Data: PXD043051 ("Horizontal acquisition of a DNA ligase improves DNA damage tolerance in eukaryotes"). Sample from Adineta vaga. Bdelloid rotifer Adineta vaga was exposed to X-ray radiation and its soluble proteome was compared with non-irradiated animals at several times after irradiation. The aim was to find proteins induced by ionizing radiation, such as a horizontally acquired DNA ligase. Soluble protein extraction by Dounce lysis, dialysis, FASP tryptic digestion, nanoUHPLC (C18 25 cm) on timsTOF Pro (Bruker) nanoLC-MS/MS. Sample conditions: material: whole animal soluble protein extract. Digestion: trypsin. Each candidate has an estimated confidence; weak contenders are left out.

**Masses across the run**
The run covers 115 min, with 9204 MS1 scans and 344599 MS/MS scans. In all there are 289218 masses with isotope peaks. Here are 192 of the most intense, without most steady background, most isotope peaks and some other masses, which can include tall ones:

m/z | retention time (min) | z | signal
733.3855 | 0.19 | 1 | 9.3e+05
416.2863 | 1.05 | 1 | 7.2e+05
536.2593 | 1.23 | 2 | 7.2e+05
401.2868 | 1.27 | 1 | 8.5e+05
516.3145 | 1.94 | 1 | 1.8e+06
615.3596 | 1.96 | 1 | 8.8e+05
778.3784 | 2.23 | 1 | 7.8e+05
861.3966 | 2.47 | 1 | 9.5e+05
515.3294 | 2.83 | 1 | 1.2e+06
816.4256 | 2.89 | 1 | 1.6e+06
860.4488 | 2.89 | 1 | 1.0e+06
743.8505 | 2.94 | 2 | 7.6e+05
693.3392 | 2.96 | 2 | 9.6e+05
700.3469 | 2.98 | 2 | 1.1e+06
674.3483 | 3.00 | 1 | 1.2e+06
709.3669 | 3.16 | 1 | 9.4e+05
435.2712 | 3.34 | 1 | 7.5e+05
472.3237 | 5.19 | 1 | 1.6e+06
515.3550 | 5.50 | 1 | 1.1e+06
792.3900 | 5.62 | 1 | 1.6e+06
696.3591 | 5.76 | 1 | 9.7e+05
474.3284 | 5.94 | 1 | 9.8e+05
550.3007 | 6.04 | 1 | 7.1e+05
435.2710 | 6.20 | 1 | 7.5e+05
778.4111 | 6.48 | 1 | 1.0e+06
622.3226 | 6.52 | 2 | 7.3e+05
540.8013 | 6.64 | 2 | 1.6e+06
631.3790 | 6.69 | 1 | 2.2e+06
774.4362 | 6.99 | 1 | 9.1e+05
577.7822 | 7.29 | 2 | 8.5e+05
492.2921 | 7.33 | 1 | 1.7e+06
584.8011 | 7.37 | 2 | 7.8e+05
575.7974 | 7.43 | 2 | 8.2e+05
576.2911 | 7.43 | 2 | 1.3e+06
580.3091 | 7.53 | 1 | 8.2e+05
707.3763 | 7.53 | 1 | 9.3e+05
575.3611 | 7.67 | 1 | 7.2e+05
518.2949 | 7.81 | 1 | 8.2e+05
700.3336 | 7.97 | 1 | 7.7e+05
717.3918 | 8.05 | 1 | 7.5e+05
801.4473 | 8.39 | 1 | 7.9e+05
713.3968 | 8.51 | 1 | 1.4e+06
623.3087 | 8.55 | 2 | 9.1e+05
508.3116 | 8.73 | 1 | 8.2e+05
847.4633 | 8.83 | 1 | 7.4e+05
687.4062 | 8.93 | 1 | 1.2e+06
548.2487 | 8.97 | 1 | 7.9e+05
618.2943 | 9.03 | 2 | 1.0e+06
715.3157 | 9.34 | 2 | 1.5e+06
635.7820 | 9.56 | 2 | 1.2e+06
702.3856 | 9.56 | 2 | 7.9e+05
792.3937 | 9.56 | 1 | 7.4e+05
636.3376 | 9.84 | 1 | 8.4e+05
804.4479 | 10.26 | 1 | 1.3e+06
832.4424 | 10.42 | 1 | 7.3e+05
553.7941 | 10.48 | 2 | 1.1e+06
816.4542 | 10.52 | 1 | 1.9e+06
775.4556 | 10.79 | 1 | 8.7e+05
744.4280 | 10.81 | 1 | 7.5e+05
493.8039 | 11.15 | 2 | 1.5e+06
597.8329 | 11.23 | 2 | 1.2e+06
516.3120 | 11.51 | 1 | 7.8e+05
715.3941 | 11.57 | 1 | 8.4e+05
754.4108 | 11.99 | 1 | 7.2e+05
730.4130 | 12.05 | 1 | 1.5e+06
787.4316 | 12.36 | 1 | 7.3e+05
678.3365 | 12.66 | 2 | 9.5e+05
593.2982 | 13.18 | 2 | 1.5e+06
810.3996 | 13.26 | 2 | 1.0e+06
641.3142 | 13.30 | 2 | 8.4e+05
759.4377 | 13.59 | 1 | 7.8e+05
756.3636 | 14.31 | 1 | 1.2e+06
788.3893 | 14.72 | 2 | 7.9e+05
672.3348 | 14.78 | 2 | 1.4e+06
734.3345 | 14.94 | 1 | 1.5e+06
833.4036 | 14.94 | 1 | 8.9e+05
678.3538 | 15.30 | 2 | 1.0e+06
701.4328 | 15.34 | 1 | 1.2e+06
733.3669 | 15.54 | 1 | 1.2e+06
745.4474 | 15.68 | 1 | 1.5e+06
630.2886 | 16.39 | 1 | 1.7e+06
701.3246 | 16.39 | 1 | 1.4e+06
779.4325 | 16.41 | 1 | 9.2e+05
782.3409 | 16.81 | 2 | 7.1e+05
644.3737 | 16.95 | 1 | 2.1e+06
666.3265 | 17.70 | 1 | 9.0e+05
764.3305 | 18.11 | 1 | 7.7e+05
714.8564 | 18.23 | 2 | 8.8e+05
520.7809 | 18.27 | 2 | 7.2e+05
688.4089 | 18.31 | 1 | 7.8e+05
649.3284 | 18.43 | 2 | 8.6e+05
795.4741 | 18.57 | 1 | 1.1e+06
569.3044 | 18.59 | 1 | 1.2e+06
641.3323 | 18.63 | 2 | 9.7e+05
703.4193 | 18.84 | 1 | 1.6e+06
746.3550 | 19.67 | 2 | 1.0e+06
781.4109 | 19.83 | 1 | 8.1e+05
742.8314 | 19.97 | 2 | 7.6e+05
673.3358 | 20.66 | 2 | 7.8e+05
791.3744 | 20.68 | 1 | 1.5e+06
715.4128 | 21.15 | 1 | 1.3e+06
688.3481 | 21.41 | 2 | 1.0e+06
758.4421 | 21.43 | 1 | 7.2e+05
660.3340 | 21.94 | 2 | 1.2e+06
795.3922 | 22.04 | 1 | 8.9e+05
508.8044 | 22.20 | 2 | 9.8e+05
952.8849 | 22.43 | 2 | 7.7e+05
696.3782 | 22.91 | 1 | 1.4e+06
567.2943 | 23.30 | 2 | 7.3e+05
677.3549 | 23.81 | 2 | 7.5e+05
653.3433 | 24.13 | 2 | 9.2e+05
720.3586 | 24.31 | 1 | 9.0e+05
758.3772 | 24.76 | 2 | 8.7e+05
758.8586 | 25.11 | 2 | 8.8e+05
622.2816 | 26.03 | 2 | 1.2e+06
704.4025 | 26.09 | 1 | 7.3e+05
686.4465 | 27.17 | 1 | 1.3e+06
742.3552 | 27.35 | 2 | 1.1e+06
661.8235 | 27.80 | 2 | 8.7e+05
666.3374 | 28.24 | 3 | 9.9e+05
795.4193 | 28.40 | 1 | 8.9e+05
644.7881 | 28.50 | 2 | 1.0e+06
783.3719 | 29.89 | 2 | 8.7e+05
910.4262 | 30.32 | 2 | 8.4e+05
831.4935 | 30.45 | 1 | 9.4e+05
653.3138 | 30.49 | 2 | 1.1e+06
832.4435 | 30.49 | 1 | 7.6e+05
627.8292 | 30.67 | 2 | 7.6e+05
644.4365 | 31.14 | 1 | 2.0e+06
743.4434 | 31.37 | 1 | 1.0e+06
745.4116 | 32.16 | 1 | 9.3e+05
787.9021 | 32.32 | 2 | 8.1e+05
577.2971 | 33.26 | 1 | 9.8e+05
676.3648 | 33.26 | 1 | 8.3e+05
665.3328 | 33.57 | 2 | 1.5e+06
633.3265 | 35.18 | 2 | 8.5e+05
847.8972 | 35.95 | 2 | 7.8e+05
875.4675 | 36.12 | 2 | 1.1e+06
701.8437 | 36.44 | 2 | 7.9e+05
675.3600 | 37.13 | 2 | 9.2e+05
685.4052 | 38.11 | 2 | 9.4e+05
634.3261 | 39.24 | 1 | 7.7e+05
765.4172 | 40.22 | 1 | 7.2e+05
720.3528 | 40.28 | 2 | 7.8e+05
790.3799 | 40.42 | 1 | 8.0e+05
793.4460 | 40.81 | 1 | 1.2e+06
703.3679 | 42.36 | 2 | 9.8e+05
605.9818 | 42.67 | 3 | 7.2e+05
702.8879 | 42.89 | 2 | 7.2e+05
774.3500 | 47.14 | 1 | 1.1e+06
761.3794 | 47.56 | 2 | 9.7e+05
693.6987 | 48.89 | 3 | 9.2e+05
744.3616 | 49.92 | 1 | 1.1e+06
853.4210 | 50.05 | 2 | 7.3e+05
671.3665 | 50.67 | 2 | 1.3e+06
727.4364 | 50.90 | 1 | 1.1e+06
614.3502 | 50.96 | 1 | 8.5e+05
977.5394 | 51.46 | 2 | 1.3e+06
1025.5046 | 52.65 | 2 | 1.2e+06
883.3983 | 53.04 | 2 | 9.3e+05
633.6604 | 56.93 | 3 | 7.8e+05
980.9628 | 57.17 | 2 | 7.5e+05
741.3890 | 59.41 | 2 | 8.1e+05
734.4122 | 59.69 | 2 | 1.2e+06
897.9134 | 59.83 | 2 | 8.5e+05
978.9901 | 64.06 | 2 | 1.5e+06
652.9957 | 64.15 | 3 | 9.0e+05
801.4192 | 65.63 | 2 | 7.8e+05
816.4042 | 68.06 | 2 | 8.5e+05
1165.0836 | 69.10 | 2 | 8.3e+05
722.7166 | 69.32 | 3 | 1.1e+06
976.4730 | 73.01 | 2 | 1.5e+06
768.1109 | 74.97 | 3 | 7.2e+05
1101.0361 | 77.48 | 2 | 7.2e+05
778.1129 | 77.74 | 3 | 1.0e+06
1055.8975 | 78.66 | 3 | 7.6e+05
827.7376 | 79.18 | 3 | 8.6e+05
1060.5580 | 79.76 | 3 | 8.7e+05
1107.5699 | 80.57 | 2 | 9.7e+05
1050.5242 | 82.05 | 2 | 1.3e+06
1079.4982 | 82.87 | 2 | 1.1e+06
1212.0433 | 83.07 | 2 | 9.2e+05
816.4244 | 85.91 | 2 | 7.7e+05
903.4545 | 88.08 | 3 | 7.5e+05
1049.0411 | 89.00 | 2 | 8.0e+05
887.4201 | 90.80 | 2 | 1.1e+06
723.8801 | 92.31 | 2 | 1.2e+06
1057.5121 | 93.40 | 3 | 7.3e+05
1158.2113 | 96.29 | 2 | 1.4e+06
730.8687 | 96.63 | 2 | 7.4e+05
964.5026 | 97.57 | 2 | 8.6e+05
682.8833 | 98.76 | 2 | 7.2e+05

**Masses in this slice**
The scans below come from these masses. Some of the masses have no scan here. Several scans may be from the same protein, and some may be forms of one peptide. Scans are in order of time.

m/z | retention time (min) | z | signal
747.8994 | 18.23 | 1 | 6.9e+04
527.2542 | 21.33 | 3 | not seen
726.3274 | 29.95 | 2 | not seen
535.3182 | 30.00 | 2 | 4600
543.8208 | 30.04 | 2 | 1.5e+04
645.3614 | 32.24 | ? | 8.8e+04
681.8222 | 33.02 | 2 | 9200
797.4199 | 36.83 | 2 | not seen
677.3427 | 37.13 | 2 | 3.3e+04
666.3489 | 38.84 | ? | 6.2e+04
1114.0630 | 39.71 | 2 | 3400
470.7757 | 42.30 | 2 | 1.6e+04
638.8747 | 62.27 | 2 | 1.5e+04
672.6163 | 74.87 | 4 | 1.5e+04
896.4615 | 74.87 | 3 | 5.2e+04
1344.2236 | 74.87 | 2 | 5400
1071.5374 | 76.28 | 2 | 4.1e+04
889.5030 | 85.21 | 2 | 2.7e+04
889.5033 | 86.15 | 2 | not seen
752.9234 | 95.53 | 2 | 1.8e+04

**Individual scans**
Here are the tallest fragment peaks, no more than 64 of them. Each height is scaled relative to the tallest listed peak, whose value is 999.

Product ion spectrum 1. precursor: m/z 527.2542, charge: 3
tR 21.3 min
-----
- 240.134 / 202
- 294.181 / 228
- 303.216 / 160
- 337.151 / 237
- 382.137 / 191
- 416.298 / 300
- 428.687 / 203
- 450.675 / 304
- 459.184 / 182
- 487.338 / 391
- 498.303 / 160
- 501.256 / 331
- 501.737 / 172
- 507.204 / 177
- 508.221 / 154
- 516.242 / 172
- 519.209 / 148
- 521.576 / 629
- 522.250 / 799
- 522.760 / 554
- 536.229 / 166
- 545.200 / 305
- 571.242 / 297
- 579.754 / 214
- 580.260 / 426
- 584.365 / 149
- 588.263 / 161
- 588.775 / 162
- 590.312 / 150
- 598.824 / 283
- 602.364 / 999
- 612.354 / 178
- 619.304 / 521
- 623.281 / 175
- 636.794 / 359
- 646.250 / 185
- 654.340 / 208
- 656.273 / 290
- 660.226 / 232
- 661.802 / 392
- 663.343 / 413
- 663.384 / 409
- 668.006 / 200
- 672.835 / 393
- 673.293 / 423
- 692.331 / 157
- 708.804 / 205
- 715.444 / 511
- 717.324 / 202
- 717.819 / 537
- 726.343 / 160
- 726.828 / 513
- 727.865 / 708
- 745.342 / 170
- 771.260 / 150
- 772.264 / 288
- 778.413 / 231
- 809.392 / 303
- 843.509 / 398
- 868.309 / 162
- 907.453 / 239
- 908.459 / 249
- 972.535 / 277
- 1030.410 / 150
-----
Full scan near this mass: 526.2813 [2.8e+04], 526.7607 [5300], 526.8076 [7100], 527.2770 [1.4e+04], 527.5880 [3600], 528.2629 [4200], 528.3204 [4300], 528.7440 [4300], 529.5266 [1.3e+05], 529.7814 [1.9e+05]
Fragment assignments: y2 +FK 294.181, y5 +LQQ 663.384, y6 +D 778.413, y7 +E 907.453, y8^2+ +H 522.760, y10^2+ +YD 661.802, b4 536.229, b5 +H 673.293, b5^2+ 337.151, b7^2+ +ED 459.184, b9^2+ +LQ 579.754, b11^2+ +QF 717.324, y11-NH3^2+ 717.819, b2-H2O 240.134, b4-NH3 519.209, b5-NH3 656.273, b7-NH3^2+ 450.675, b9-NH3^2+ 571.242, b11-NH3^2+ 708.804, prec-NH3^3+ 521.576, DHE internal 382.137, D[Methyl]YDH internal 545.200, y7 isotope 908.459
Match: KD[Methyl]YDHEDLQQFK, probability 70% / K[Methyl]DYDHEDLQQFK, probability 15%

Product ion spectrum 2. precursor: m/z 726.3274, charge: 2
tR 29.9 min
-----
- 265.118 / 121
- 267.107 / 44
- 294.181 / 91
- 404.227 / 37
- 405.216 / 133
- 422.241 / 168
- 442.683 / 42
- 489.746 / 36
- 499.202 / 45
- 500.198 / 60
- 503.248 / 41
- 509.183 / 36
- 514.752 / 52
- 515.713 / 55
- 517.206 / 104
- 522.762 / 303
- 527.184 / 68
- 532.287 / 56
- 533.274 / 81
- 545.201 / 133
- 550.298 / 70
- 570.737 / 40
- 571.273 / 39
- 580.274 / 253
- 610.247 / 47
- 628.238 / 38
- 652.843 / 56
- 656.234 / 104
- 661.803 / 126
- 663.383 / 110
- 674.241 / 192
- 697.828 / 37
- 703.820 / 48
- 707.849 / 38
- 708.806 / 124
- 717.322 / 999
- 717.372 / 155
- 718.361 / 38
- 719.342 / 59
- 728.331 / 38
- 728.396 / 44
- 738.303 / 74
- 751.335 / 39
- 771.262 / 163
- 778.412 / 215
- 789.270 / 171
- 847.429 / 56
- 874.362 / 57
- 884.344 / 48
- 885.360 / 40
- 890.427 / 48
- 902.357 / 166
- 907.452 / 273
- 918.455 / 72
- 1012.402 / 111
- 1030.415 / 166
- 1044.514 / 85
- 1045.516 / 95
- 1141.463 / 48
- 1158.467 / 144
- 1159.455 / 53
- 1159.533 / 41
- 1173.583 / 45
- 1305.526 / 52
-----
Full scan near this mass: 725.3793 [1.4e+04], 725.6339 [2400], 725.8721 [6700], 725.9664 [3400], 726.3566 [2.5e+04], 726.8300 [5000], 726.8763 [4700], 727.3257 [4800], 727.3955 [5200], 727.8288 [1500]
Fragment assignments: none
Match: unknown

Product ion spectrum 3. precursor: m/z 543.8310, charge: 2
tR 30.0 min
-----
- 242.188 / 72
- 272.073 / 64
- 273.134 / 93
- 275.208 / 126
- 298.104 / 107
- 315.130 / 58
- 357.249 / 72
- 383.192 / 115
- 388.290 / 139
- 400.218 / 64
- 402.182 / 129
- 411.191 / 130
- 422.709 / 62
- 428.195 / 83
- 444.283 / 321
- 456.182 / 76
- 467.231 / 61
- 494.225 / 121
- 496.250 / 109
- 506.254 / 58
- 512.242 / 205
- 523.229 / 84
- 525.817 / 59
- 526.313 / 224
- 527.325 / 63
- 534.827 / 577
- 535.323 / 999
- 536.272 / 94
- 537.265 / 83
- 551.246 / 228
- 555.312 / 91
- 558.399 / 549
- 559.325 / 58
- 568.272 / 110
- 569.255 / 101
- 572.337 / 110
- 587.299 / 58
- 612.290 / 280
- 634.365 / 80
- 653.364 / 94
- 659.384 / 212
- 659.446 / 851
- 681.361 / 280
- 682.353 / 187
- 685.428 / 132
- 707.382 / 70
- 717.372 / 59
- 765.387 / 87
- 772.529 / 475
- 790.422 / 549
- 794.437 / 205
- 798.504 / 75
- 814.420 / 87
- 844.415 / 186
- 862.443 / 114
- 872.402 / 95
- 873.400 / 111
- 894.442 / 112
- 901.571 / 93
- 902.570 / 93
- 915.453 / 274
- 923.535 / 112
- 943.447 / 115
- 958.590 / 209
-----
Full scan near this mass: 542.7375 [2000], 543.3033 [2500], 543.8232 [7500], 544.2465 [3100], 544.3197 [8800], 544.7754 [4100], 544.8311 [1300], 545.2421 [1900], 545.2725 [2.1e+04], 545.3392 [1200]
Fragment assignments: y2 +KK 275.208, y3 +L 388.290, y5 +GL 558.399, y6 +T 659.446, y7 +L 772.529, y8 +E 901.571, y9 +G 958.590, b3 +QGE 315.130, b3-NH3 298.104, b4-NH3 411.191, b5-NH3 512.242, b6-H2O 568.272, b6-NH3 569.255, b7-H2O 681.361, b8-H2O 794.437, prec-H2O^2+ 534.827, prec-NH3^2+ 535.323, LK internal 242.188, y8 isotope 902.570
Match: QGELTGLLKK, probability 99%

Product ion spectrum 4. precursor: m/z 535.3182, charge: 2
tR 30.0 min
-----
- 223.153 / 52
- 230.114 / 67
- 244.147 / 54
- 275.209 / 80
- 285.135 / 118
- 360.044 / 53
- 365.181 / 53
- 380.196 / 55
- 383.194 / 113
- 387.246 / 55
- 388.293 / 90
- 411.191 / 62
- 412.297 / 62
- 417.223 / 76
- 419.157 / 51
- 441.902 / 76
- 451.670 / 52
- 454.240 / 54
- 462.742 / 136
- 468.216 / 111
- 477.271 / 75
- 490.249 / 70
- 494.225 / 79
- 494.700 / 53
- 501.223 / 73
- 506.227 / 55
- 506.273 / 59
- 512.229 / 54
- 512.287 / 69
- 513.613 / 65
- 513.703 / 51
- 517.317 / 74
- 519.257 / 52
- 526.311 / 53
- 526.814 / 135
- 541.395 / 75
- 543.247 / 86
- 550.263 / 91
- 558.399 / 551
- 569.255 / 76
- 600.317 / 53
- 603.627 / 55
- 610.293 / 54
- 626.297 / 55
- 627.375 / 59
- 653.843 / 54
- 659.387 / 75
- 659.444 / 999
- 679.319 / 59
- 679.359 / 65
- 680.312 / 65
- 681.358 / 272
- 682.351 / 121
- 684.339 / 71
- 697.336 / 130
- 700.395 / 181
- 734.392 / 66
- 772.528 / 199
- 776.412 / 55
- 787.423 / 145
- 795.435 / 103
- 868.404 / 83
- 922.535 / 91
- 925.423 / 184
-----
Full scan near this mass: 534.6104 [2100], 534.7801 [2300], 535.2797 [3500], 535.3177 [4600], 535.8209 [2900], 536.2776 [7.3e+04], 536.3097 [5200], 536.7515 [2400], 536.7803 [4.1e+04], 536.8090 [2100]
Compared with scan 3, the neutral mass is about 17.03 Da lighter. The peaks in common include that scan's y2, y3, y5, y6 and y7.
Fragment assignments: y2 +KK 275.209, y3 +L 388.293, y5 +GL 558.399, y6 +T 659.444, y7 +L 772.528, b4 411.191, b5 +T 512.229, b6 +G 569.255, b7 +L 682.351, b8 +L 795.435, b5-H2O 494.225, a4 383.194, prec-H2O^2+ 526.311
Match: [Gln->pyro-Glu]-QGELTGLLKK, probability 99%
Probable second peptide in the scan: FHSPIDDIK, 2+, precursor 536.28. Ions: b2 285.135, y4 490.249, b6 697.336, y6 700.395, y7 787.423

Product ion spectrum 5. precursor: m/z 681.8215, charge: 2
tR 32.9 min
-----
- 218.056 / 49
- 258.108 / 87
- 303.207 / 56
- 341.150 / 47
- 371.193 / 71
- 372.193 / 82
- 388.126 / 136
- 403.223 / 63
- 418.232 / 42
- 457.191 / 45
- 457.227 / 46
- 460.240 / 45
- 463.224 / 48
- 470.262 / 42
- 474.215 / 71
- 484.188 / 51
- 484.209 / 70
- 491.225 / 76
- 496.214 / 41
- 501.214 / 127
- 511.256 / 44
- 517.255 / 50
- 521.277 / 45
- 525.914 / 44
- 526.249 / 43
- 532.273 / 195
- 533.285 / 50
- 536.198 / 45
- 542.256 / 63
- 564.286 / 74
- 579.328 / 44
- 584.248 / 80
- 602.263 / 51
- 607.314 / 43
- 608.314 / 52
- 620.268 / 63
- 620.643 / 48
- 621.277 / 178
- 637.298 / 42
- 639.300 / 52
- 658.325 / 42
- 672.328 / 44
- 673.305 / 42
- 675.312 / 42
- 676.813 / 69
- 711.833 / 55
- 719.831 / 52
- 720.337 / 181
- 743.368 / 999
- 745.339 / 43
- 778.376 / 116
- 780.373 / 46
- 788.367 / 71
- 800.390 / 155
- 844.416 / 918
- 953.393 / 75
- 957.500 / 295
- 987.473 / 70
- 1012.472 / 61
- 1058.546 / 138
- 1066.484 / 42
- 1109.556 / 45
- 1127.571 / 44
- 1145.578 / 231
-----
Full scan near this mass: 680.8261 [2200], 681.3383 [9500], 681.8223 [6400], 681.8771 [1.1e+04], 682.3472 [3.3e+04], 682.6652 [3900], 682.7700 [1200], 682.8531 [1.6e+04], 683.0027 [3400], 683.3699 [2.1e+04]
Fragment assignments: y6 743.368, y7 +T 844.416, y8 +I 957.500, y9 +T 1058.546, y10 +S 1145.578, b2 +GC[Carbamidomethyl] 218.056, b6 620.268, y10-H2O 1127.571, y10-H2O^2+ 564.286, b4-H2O 388.126, b5-H2O 501.214, b6-H2O 602.263, prec-NH3^2+ 673.305
Match: GC[Carbamidomethyl]STITPQDLDR, probability 99%

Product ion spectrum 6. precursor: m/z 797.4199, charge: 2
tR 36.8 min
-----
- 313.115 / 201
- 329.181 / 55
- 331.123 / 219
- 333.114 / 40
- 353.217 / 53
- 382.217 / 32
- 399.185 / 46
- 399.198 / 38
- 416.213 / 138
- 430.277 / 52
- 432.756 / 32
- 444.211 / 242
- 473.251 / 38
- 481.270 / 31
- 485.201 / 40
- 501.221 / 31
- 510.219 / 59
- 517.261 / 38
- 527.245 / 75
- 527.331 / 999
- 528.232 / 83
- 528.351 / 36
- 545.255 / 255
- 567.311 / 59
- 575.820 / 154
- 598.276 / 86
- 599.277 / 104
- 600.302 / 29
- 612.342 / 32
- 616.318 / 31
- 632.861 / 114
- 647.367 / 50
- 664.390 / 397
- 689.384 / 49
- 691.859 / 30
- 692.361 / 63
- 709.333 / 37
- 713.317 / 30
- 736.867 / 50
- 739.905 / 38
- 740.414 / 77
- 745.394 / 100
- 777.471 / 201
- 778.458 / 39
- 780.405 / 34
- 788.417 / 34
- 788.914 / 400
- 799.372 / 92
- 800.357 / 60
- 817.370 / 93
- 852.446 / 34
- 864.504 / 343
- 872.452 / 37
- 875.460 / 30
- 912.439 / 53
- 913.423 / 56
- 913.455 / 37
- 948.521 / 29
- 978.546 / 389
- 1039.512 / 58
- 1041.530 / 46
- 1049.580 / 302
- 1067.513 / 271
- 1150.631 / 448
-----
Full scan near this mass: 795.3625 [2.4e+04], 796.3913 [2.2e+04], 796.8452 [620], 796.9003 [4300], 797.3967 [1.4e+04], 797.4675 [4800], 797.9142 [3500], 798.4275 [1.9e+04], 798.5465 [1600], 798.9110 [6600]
Fragment assignments: y4 430.277, y5 +P 527.331, y6 +H 664.390, y7 +L 777.471, y8 +S 864.504, y8^2+ 432.756, y9 +N 978.546, y10 +A 1049.580, y11 +T 1150.631, y11^2+ 575.820, y13^2+ +NI 689.384, y14^2+ +T 739.905, b3 +DTN 331.123, b4 +I 444.211, b5 +T 545.255, b8 +ANS 817.370, b10 +LH 1067.513, y6-NH3 647.367, y9-NH3^2+ 481.270, y11-NH3^2+ 567.311, b3-H2O 313.115, b5-H2O 527.245, b5-NH3 528.232, b6-H2O 598.276, b7-NH3 713.317, b9-H2O 912.439, b9-NH3 913.423, a4 416.213, a5 517.261, a10 1039.512, prec-H2O^2+ 788.417, prec-NH3^2+ 788.914, TNI internal 329.181, PGVV internal 353.217
Match: DTNITANSLHPGVVR, probability 99%

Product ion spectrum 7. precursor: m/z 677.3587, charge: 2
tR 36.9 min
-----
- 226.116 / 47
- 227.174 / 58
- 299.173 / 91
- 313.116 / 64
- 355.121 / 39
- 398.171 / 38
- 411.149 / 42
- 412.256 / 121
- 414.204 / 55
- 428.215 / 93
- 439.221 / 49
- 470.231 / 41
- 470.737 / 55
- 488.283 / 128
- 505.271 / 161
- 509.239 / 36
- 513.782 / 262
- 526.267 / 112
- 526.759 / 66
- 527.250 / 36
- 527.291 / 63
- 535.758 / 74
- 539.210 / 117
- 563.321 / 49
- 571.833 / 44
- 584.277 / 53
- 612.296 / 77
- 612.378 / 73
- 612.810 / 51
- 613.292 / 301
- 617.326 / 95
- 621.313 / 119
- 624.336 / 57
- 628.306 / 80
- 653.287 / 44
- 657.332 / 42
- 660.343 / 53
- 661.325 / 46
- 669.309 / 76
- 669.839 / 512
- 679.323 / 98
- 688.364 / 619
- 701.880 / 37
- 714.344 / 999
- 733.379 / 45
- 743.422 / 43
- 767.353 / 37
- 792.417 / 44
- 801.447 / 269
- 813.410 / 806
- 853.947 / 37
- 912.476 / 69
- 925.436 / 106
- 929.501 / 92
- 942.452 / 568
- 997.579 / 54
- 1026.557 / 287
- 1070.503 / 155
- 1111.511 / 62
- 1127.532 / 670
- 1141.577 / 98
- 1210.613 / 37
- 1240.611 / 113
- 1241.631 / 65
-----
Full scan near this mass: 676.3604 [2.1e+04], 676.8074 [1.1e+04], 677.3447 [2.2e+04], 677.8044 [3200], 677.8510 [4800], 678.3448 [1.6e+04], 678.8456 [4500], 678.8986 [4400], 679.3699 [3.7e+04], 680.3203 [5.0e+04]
Fragment assignments: y4 526.267, y5 +S 613.292, y6 +T 714.344, y7 +V 813.410, y8 +E 942.452, y9 +Q 1070.503, y9^2+ 535.758, y10 +G 1127.532, y11 +L 1240.611, b2 +IL 227.174, b4 +GQ 412.256, y4-NH3 509.239, y8-NH3 925.436, y9-H2O^2+ 526.759, y9-NH3^2+ 527.250, y11-NH3^2+ 612.296, LGQ internal 299.173, LGQE internal 428.215
Match: ILGQEVTSSYTR, probability 99%

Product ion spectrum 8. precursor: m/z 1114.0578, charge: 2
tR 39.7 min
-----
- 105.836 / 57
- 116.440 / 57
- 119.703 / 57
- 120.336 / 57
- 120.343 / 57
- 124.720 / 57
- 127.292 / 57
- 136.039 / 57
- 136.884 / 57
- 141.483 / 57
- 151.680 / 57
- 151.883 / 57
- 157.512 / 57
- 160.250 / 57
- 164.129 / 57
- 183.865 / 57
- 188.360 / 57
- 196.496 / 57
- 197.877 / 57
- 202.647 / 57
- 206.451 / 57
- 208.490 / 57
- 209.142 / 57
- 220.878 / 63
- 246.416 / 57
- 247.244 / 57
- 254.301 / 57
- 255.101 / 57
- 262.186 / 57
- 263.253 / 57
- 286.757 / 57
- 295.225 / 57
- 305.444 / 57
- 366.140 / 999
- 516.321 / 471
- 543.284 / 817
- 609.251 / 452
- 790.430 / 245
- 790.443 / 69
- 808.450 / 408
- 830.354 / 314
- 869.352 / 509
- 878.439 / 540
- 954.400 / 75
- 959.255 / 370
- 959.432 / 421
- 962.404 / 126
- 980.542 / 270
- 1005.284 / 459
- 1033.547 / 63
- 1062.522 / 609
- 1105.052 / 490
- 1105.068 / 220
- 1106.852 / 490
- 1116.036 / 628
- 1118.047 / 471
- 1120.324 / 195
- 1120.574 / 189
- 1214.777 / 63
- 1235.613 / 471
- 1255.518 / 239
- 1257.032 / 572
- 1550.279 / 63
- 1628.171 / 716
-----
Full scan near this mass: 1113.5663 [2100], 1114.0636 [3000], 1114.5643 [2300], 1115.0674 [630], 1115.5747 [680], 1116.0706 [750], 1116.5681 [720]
Fragment assignments: none
Match: unidentified

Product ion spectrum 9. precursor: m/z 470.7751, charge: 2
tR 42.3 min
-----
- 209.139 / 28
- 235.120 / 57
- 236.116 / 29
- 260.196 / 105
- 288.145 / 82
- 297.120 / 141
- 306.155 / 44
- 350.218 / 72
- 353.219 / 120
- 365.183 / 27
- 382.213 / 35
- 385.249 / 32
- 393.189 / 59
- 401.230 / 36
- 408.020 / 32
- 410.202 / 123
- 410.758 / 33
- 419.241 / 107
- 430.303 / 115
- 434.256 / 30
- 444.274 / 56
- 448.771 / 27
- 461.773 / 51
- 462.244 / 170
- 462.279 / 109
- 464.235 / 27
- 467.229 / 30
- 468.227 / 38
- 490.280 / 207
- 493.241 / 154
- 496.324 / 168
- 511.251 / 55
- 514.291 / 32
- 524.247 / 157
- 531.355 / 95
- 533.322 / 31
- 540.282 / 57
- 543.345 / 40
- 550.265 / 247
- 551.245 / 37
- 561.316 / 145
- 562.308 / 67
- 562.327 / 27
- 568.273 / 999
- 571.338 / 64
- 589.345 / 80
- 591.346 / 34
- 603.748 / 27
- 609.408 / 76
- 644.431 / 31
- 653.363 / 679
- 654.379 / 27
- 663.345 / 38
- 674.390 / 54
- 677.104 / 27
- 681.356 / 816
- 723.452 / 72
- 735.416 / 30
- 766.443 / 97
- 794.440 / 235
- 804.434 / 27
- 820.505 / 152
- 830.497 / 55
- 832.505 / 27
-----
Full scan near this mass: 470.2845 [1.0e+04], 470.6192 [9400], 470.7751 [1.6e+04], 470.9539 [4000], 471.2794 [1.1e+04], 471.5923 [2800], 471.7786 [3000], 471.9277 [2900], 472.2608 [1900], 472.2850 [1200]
Fragment assignments: y2 +LK 260.196, y4 +GL 430.303, y5 +T 531.355, y6 +L 644.431, b3 +QGE[Dehydrated] 297.120, b4 +L 410.202, b5 +T 511.251, b6 +G 568.273, b7 +L 681.356, b8 +L 794.440, b5-H2O 493.241, b6-H2O 550.265, b6-NH3 551.245, b7-H2O 663.345, a7 653.363, a8 766.443, prec-H2O^2+ 461.773
Match: QGE[Dehydrated]LTGLLK, probability 50% / none of these, probability 50%

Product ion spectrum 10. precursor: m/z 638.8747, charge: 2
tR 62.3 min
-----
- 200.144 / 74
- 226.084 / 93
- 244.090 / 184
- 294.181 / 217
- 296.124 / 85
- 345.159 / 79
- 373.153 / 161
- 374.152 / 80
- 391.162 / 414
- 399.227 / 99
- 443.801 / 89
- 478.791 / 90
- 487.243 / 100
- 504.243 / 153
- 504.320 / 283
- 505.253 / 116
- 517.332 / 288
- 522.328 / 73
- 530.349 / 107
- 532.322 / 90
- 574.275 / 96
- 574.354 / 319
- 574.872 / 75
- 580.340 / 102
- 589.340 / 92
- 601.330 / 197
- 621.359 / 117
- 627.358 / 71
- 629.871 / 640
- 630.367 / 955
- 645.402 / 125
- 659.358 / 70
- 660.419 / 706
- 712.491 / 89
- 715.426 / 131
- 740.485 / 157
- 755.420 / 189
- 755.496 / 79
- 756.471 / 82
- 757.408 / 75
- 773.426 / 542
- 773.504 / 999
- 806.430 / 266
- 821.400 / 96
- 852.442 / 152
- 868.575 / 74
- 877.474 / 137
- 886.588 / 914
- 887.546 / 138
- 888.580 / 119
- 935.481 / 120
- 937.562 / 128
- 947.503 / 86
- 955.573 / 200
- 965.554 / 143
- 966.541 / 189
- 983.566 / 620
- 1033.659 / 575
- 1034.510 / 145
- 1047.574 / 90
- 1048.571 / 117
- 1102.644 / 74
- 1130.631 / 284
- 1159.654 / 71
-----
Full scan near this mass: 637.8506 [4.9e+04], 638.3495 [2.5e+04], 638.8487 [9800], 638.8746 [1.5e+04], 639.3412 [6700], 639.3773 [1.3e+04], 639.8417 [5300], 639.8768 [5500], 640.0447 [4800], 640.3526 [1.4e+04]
Fragment assignments: y2 +FK 294.181, y4 +PI 504.320, y5 +R 660.419, y6 +L 773.504, y7 +L 886.588, y7^2+ 443.801, y8 +F 1033.659, y8^2+ 517.332, y9^2+ +N 574.354, b2 +EN 244.090, b3 +F 391.162, b4 +L 504.243, b6 +LR 773.426, b8 +PI 983.566, b9 +F 1130.631, y6-NH3 756.471, b2-H2O 226.084, b3-H2O 373.153, b6-H2O 755.420, b8-H2O 965.554, b8-NH3 966.541, a8 955.573, a9 1102.644, prec-H2O^2+ 629.871, prec-NH3^2+ 630.367, FLLR internal 530.349
Match: ENFLLRPIFK, probability 99%

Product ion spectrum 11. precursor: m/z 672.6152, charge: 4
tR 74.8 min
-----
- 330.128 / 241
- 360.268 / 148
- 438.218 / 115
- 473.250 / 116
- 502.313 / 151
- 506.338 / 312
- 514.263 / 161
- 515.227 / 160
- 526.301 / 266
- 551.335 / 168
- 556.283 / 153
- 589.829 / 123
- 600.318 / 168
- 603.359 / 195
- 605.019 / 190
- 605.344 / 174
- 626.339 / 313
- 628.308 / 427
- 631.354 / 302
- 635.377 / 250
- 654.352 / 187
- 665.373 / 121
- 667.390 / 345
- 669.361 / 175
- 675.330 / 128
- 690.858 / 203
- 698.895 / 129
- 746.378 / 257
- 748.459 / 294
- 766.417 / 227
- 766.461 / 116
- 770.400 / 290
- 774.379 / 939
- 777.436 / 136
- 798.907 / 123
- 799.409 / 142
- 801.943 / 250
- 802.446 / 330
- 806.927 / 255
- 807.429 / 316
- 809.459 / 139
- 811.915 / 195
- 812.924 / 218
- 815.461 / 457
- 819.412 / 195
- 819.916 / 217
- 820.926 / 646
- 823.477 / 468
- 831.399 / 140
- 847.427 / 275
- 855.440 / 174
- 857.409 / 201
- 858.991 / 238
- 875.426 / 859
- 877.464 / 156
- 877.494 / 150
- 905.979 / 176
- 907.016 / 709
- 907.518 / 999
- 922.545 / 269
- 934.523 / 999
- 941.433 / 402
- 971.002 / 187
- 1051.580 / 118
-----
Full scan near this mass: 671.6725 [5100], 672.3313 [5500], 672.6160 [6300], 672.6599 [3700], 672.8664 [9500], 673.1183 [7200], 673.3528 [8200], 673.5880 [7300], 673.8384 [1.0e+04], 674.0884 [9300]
Fragment assignments: y4 506.338, y5 +E 635.377, y6 +L 748.459, y7 +Q[Deamidated] 877.494, y8 +G 934.523, y14^2+ 801.943, y16^2+ +PI 907.016, y16^3+ 605.019, y20^3+ 777.436, b4 514.263, b6 +PY 774.379, b7 +T 875.426, b7^2+ 438.218, b13^2+ 770.400, b14^2+ +T 820.926, b15^2+ +I 877.464, b16^2+ +G 905.979, b7-H2O 857.409, b14-H2O^2+ 811.915, a7 847.427, PISRPN internal 665.373, y14^2+ isotope 802.446, y16^2+ isotope 907.518
Match: DEIRPYTPISRPNTIGQ[Deamidated]LEFVIK, probability 99%

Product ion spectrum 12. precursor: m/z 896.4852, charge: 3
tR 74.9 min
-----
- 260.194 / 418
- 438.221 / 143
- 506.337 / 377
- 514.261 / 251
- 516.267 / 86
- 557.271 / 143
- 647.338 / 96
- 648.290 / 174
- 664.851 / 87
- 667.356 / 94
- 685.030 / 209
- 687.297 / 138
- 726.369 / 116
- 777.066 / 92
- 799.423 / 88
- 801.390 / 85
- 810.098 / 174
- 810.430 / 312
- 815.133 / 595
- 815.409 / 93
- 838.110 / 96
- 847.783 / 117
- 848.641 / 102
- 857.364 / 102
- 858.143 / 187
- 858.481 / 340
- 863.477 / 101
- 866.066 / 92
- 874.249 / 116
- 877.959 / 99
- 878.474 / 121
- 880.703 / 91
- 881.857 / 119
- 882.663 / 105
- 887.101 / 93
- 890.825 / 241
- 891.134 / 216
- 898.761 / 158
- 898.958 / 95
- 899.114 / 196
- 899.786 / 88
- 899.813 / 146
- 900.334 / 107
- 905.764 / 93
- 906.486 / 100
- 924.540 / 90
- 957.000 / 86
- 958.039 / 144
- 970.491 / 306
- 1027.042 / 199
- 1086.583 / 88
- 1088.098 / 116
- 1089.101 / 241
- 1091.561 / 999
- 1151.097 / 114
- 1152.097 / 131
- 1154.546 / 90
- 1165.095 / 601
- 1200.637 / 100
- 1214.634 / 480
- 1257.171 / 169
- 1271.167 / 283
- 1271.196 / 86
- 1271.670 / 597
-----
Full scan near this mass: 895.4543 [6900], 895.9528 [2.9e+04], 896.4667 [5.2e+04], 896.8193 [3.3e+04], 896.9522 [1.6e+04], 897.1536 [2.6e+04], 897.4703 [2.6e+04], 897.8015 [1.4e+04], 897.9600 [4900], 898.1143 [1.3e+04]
Same neutral mass as scan 11, at another charge and at about the same time. A modification may sit on another residue here, which would move the fragments between the two sites. The peaks in common include that scan's b4, b7^2+ and y4.
Fragment assignments: y2 +IK 260.194, y4 +FV 506.337, y15^2+ 858.481, y21^3+ 815.133, y22^3+ +E 858.143, b4 514.261, b7^2+ +PYT 438.221, b11^2+ 664.851, b15^2+ 877.959, b16^2+ +G 906.486, b17^2+ +Q 970.491, b18^2+ +L 1027.042, b19^2+ +E 1091.561, b20^2+ +F 1165.095, b21^2+ +V 1214.634, b22^2+ +I 1271.167, prec-NH3^3+ 890.825, b22^2+ isotope 1271.670
Match: DEIRPYTPISRPN[Deamidated]TIGQLEFVIK, probability 90%

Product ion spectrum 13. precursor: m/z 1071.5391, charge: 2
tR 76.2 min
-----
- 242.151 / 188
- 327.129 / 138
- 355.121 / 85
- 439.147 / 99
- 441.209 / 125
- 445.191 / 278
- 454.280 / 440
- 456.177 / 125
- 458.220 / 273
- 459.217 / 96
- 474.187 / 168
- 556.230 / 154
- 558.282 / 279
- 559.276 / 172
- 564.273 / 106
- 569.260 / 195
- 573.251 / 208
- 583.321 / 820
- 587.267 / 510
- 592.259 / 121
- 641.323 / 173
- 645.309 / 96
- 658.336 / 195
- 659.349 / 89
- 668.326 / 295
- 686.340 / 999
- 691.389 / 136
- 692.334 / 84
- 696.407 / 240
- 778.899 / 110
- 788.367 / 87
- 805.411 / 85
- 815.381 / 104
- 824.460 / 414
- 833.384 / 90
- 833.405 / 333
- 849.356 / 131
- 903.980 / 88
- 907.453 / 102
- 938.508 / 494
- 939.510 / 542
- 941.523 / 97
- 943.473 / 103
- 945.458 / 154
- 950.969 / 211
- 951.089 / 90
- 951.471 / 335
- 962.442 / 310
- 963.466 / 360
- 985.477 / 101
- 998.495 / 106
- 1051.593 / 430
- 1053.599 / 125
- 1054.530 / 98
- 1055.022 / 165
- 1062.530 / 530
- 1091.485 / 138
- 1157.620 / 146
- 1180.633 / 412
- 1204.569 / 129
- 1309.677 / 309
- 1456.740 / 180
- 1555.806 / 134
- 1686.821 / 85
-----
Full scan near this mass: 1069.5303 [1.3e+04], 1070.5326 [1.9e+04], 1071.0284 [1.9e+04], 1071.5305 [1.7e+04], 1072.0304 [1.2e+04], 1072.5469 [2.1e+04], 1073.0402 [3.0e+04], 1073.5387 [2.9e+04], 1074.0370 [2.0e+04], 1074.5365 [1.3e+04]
Fragment assignments: none
Match: not identified

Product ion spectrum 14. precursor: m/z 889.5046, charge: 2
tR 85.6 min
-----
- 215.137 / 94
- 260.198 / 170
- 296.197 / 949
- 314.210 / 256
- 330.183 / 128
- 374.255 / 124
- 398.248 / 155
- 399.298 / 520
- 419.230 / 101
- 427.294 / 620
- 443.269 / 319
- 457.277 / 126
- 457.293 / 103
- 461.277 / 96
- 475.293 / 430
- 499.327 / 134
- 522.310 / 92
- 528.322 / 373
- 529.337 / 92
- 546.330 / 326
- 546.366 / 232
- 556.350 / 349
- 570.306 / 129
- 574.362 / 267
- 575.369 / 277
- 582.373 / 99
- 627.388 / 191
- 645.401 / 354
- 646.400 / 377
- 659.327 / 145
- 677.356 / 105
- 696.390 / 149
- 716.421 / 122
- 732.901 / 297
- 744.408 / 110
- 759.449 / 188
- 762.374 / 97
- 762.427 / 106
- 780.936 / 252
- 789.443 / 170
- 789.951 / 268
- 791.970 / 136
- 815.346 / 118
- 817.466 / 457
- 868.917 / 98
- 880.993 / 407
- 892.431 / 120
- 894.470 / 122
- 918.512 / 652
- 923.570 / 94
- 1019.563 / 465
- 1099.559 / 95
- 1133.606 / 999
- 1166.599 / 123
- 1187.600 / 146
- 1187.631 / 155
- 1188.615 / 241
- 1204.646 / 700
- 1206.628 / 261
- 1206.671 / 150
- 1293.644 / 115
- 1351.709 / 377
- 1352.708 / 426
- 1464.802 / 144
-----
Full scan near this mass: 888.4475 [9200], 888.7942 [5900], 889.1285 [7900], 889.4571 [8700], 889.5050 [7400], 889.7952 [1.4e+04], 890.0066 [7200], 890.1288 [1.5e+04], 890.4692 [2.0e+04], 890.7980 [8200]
Fragment assignments: y2 +LK 260.198, y6 716.421, y7 +T 817.466, y8 +T 918.512, y9 +T 1019.563, y10 +N 1133.606, y11 +A 1204.646, y12 +F 1351.709, y13 +L 1464.802, y13^2+ 732.901, y14^2+ +L 789.443, b3 +VTL 314.210, b4 +L 427.294, b5 +F 574.362, b6 +A 645.401, b7 +N 759.449, y11-NH3 1187.600, y14-NH3^2+ 780.936, b3-H2O 296.197, b5-H2O 556.350, b6-H2O 627.388, a4 399.298, a5 546.366, prec-NH3^2+ 880.993, TLLF internal 475.293, y14^2+ isotope 789.951, y12 isotope 1352.708
Match: VTLLFANTTTDDILLK, probability 99%

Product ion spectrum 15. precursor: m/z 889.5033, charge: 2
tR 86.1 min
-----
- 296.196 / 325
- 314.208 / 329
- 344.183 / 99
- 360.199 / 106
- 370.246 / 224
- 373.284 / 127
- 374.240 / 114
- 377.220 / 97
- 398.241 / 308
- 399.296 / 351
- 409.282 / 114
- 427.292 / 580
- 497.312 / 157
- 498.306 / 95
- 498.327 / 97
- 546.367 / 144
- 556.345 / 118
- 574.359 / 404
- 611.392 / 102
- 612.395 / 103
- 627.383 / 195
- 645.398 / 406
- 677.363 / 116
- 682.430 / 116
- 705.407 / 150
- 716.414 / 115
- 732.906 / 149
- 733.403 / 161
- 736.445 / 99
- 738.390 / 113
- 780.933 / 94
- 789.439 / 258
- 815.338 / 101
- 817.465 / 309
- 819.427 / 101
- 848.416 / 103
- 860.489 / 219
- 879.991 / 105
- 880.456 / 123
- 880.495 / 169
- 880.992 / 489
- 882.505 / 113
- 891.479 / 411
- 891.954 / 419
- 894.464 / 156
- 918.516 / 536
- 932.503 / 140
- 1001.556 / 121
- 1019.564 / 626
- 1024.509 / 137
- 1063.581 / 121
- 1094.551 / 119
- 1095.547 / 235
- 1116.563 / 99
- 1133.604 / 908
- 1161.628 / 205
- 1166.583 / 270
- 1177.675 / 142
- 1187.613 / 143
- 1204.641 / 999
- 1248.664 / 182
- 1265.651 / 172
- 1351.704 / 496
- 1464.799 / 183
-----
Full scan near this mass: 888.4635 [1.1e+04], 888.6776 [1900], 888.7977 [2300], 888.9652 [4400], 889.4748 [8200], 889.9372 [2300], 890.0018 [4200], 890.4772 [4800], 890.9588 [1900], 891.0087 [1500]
Same precursor as scan 14. Recurring here: scan 14's y8, y9, y10, y11, y12, y13, y13^2+ and y14^2+.
Fragment assignments: y3 +LLK 373.284, y6 +DDI 716.414, y7 +T 817.465, y8 +T 918.516, y9 +T 1019.564, y10 +N 1133.604, y11 +A 1204.641, y12 +F 1351.704, y13 +L 1464.799, y13^2+ 732.906, y14^2+ +L 789.439, b3 +VTL 314.208, b4 +L 427.292, b5 +F 574.359, b6 +A 645.398, b8 +NT 860.489, y9-H2O 1001.556, y11-NH3 1187.613, y14-NH3^2+ 780.933, b3-H2O 296.196, b4-H2O 409.282, b5-H2O 556.345, b6-H2O 627.383, a4 399.296, a5 546.367, prec-H2O^2+ 880.495, prec-NH3^2+ 880.992, y13^2+ isotope 733.403
Match: VTLLFANTTTDDILLK, probability 99%

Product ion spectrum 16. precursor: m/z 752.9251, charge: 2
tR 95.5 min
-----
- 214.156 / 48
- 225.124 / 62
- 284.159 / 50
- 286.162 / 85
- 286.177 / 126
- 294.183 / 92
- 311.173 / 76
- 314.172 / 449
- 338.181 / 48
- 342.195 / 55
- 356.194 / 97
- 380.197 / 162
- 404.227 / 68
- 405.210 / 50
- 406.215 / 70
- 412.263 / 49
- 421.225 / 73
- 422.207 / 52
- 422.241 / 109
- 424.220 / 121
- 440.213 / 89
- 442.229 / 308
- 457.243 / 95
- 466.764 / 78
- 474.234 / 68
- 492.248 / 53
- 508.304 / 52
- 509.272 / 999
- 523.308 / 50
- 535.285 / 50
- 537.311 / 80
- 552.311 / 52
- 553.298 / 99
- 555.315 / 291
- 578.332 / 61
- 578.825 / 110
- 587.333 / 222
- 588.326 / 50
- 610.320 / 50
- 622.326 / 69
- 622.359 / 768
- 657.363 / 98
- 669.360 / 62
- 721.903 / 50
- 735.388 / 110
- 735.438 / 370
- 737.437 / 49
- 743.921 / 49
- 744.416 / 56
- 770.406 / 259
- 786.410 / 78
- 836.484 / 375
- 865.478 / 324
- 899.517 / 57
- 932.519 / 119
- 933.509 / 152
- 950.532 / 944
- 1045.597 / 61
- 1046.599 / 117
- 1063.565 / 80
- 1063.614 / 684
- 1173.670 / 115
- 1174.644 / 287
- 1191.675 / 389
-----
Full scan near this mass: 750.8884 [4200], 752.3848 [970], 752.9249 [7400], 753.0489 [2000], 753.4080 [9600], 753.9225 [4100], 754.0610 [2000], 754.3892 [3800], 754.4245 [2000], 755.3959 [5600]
Fragment assignments: y2 +FK 294.183, y3 +Q 422.241, y4 +S 509.272, y5 +L 622.359, y6 +I 735.438, y7 +T 836.484, y8 +N 950.532, y9 +L 1063.614, y10 +Q 1191.675, b3 +[Acetyl]-TGI 314.172, b4 +Q 442.229, b5 +L 555.315, b6 +N 669.360, b7 +T 770.406, y3-H2O 404.227, y3-NH3 405.210, y4-NH3 492.248, y8-H2O 932.519, y8-NH3 933.509, y8-H2O^2+ 466.764, y9-H2O 1045.597, y9-NH3 1046.599, y9-H2O^2+ 523.308, y10-H2O 1173.670, y10-NH3 1174.644, y10-H2O^2+ 587.333, b4-H2O 424.220, b5-H2O 537.311, b8-H2O 865.478, a3 286.177, prec-H2O^2+ 743.921, prec-NH3^2+ 744.416, QLN internal 356.194, QLNT internal 457.243
Match: [Acetyl]-TGIQLNTILSQFK, probability 99%

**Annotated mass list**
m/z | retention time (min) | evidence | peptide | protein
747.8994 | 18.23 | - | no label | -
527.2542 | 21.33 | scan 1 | KD[Methyl]YDHEDLQQFK (site uncertain) | EF-hand domain-containing protein (A0A814EI58)
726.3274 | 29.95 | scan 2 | no label | -
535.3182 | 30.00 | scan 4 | [Gln->pyro-Glu]-QGELTGLLKK | NADH-cytochrome b5 reductase (A0A813TL57)
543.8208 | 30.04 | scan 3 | QGELTGLLKK | NADH-cytochrome b5 reductase (A0A813TL57)
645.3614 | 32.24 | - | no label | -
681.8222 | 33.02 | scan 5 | GC[Carbamidomethyl]STITPQDLDR | EF-hand domain-containing protein (A0A814EI58)
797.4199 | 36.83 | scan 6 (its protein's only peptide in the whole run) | DTNITANSLHPGVVR | tRNA-intron lyase (A0A813VVG3) (rests on one peptide)
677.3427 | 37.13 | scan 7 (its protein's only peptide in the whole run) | ILGQEVTSSYTR | CNNM transmembrane domain-containing protein (A0A814DQN2) (rests on one peptide)
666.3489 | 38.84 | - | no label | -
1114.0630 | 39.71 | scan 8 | no label | -
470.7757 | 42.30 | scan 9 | QGE[Dehydrated]LTGLLK (uncertain) | NADH-cytochrome b5 reductase (A0A813TL57), if the peptide is right
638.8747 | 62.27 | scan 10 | ENFLLRPIFK | EF-hand domain-containing protein (A0A814EI58)
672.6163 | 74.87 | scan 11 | DEIRPYTPISRPNTIGQ[Deamidated]LEFVIK | NADH-cytochrome b5 reductase (A0A813TL57)
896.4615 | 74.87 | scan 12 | DEIRPYTPISRPN[Deamidated]TIGQLEFVIK | NADH-cytochrome b5 reductase (A0A813TL57)
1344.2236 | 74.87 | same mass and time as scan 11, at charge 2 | DEIRPYTPISRPNTIGQ[Deamidated]LEFVIK | NADH-cytochrome b5 reductase (A0A813TL57)
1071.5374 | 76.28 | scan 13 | no label | -
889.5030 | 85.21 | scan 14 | VTLLFANTTTDDILLK | NADH-cytochrome b5 reductase (A0A813TL57)
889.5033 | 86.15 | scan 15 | VTLLFANTTTDDILLK | NADH-cytochrome b5 reductase (A0A813TL57)
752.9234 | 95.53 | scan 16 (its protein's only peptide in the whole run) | [Acetyl]-TGIQLNTILSQFK | NIF3-like protein 1 (A0A814WUG7) (rests on one peptide)

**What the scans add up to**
- Scans 1, 5 and 10: 3 peptides of EF-hand domain-containing protein (EDS130_LOCUS13388, A0A814EI58, Adineta ricciae). These scans cover residues 204-225 and 256-267 of its 300 residues.
- Scans 3, 4, 11, 12, 14 and 15: 3 peptides of NADH-cytochrome b5 reductase (EDS130_LOCUS5363, A0A813TL57, Adineta ricciae). These scans cover residues 107-129, 197-212 and 295-304 of its 315 residues. Scan 9 may belong here too.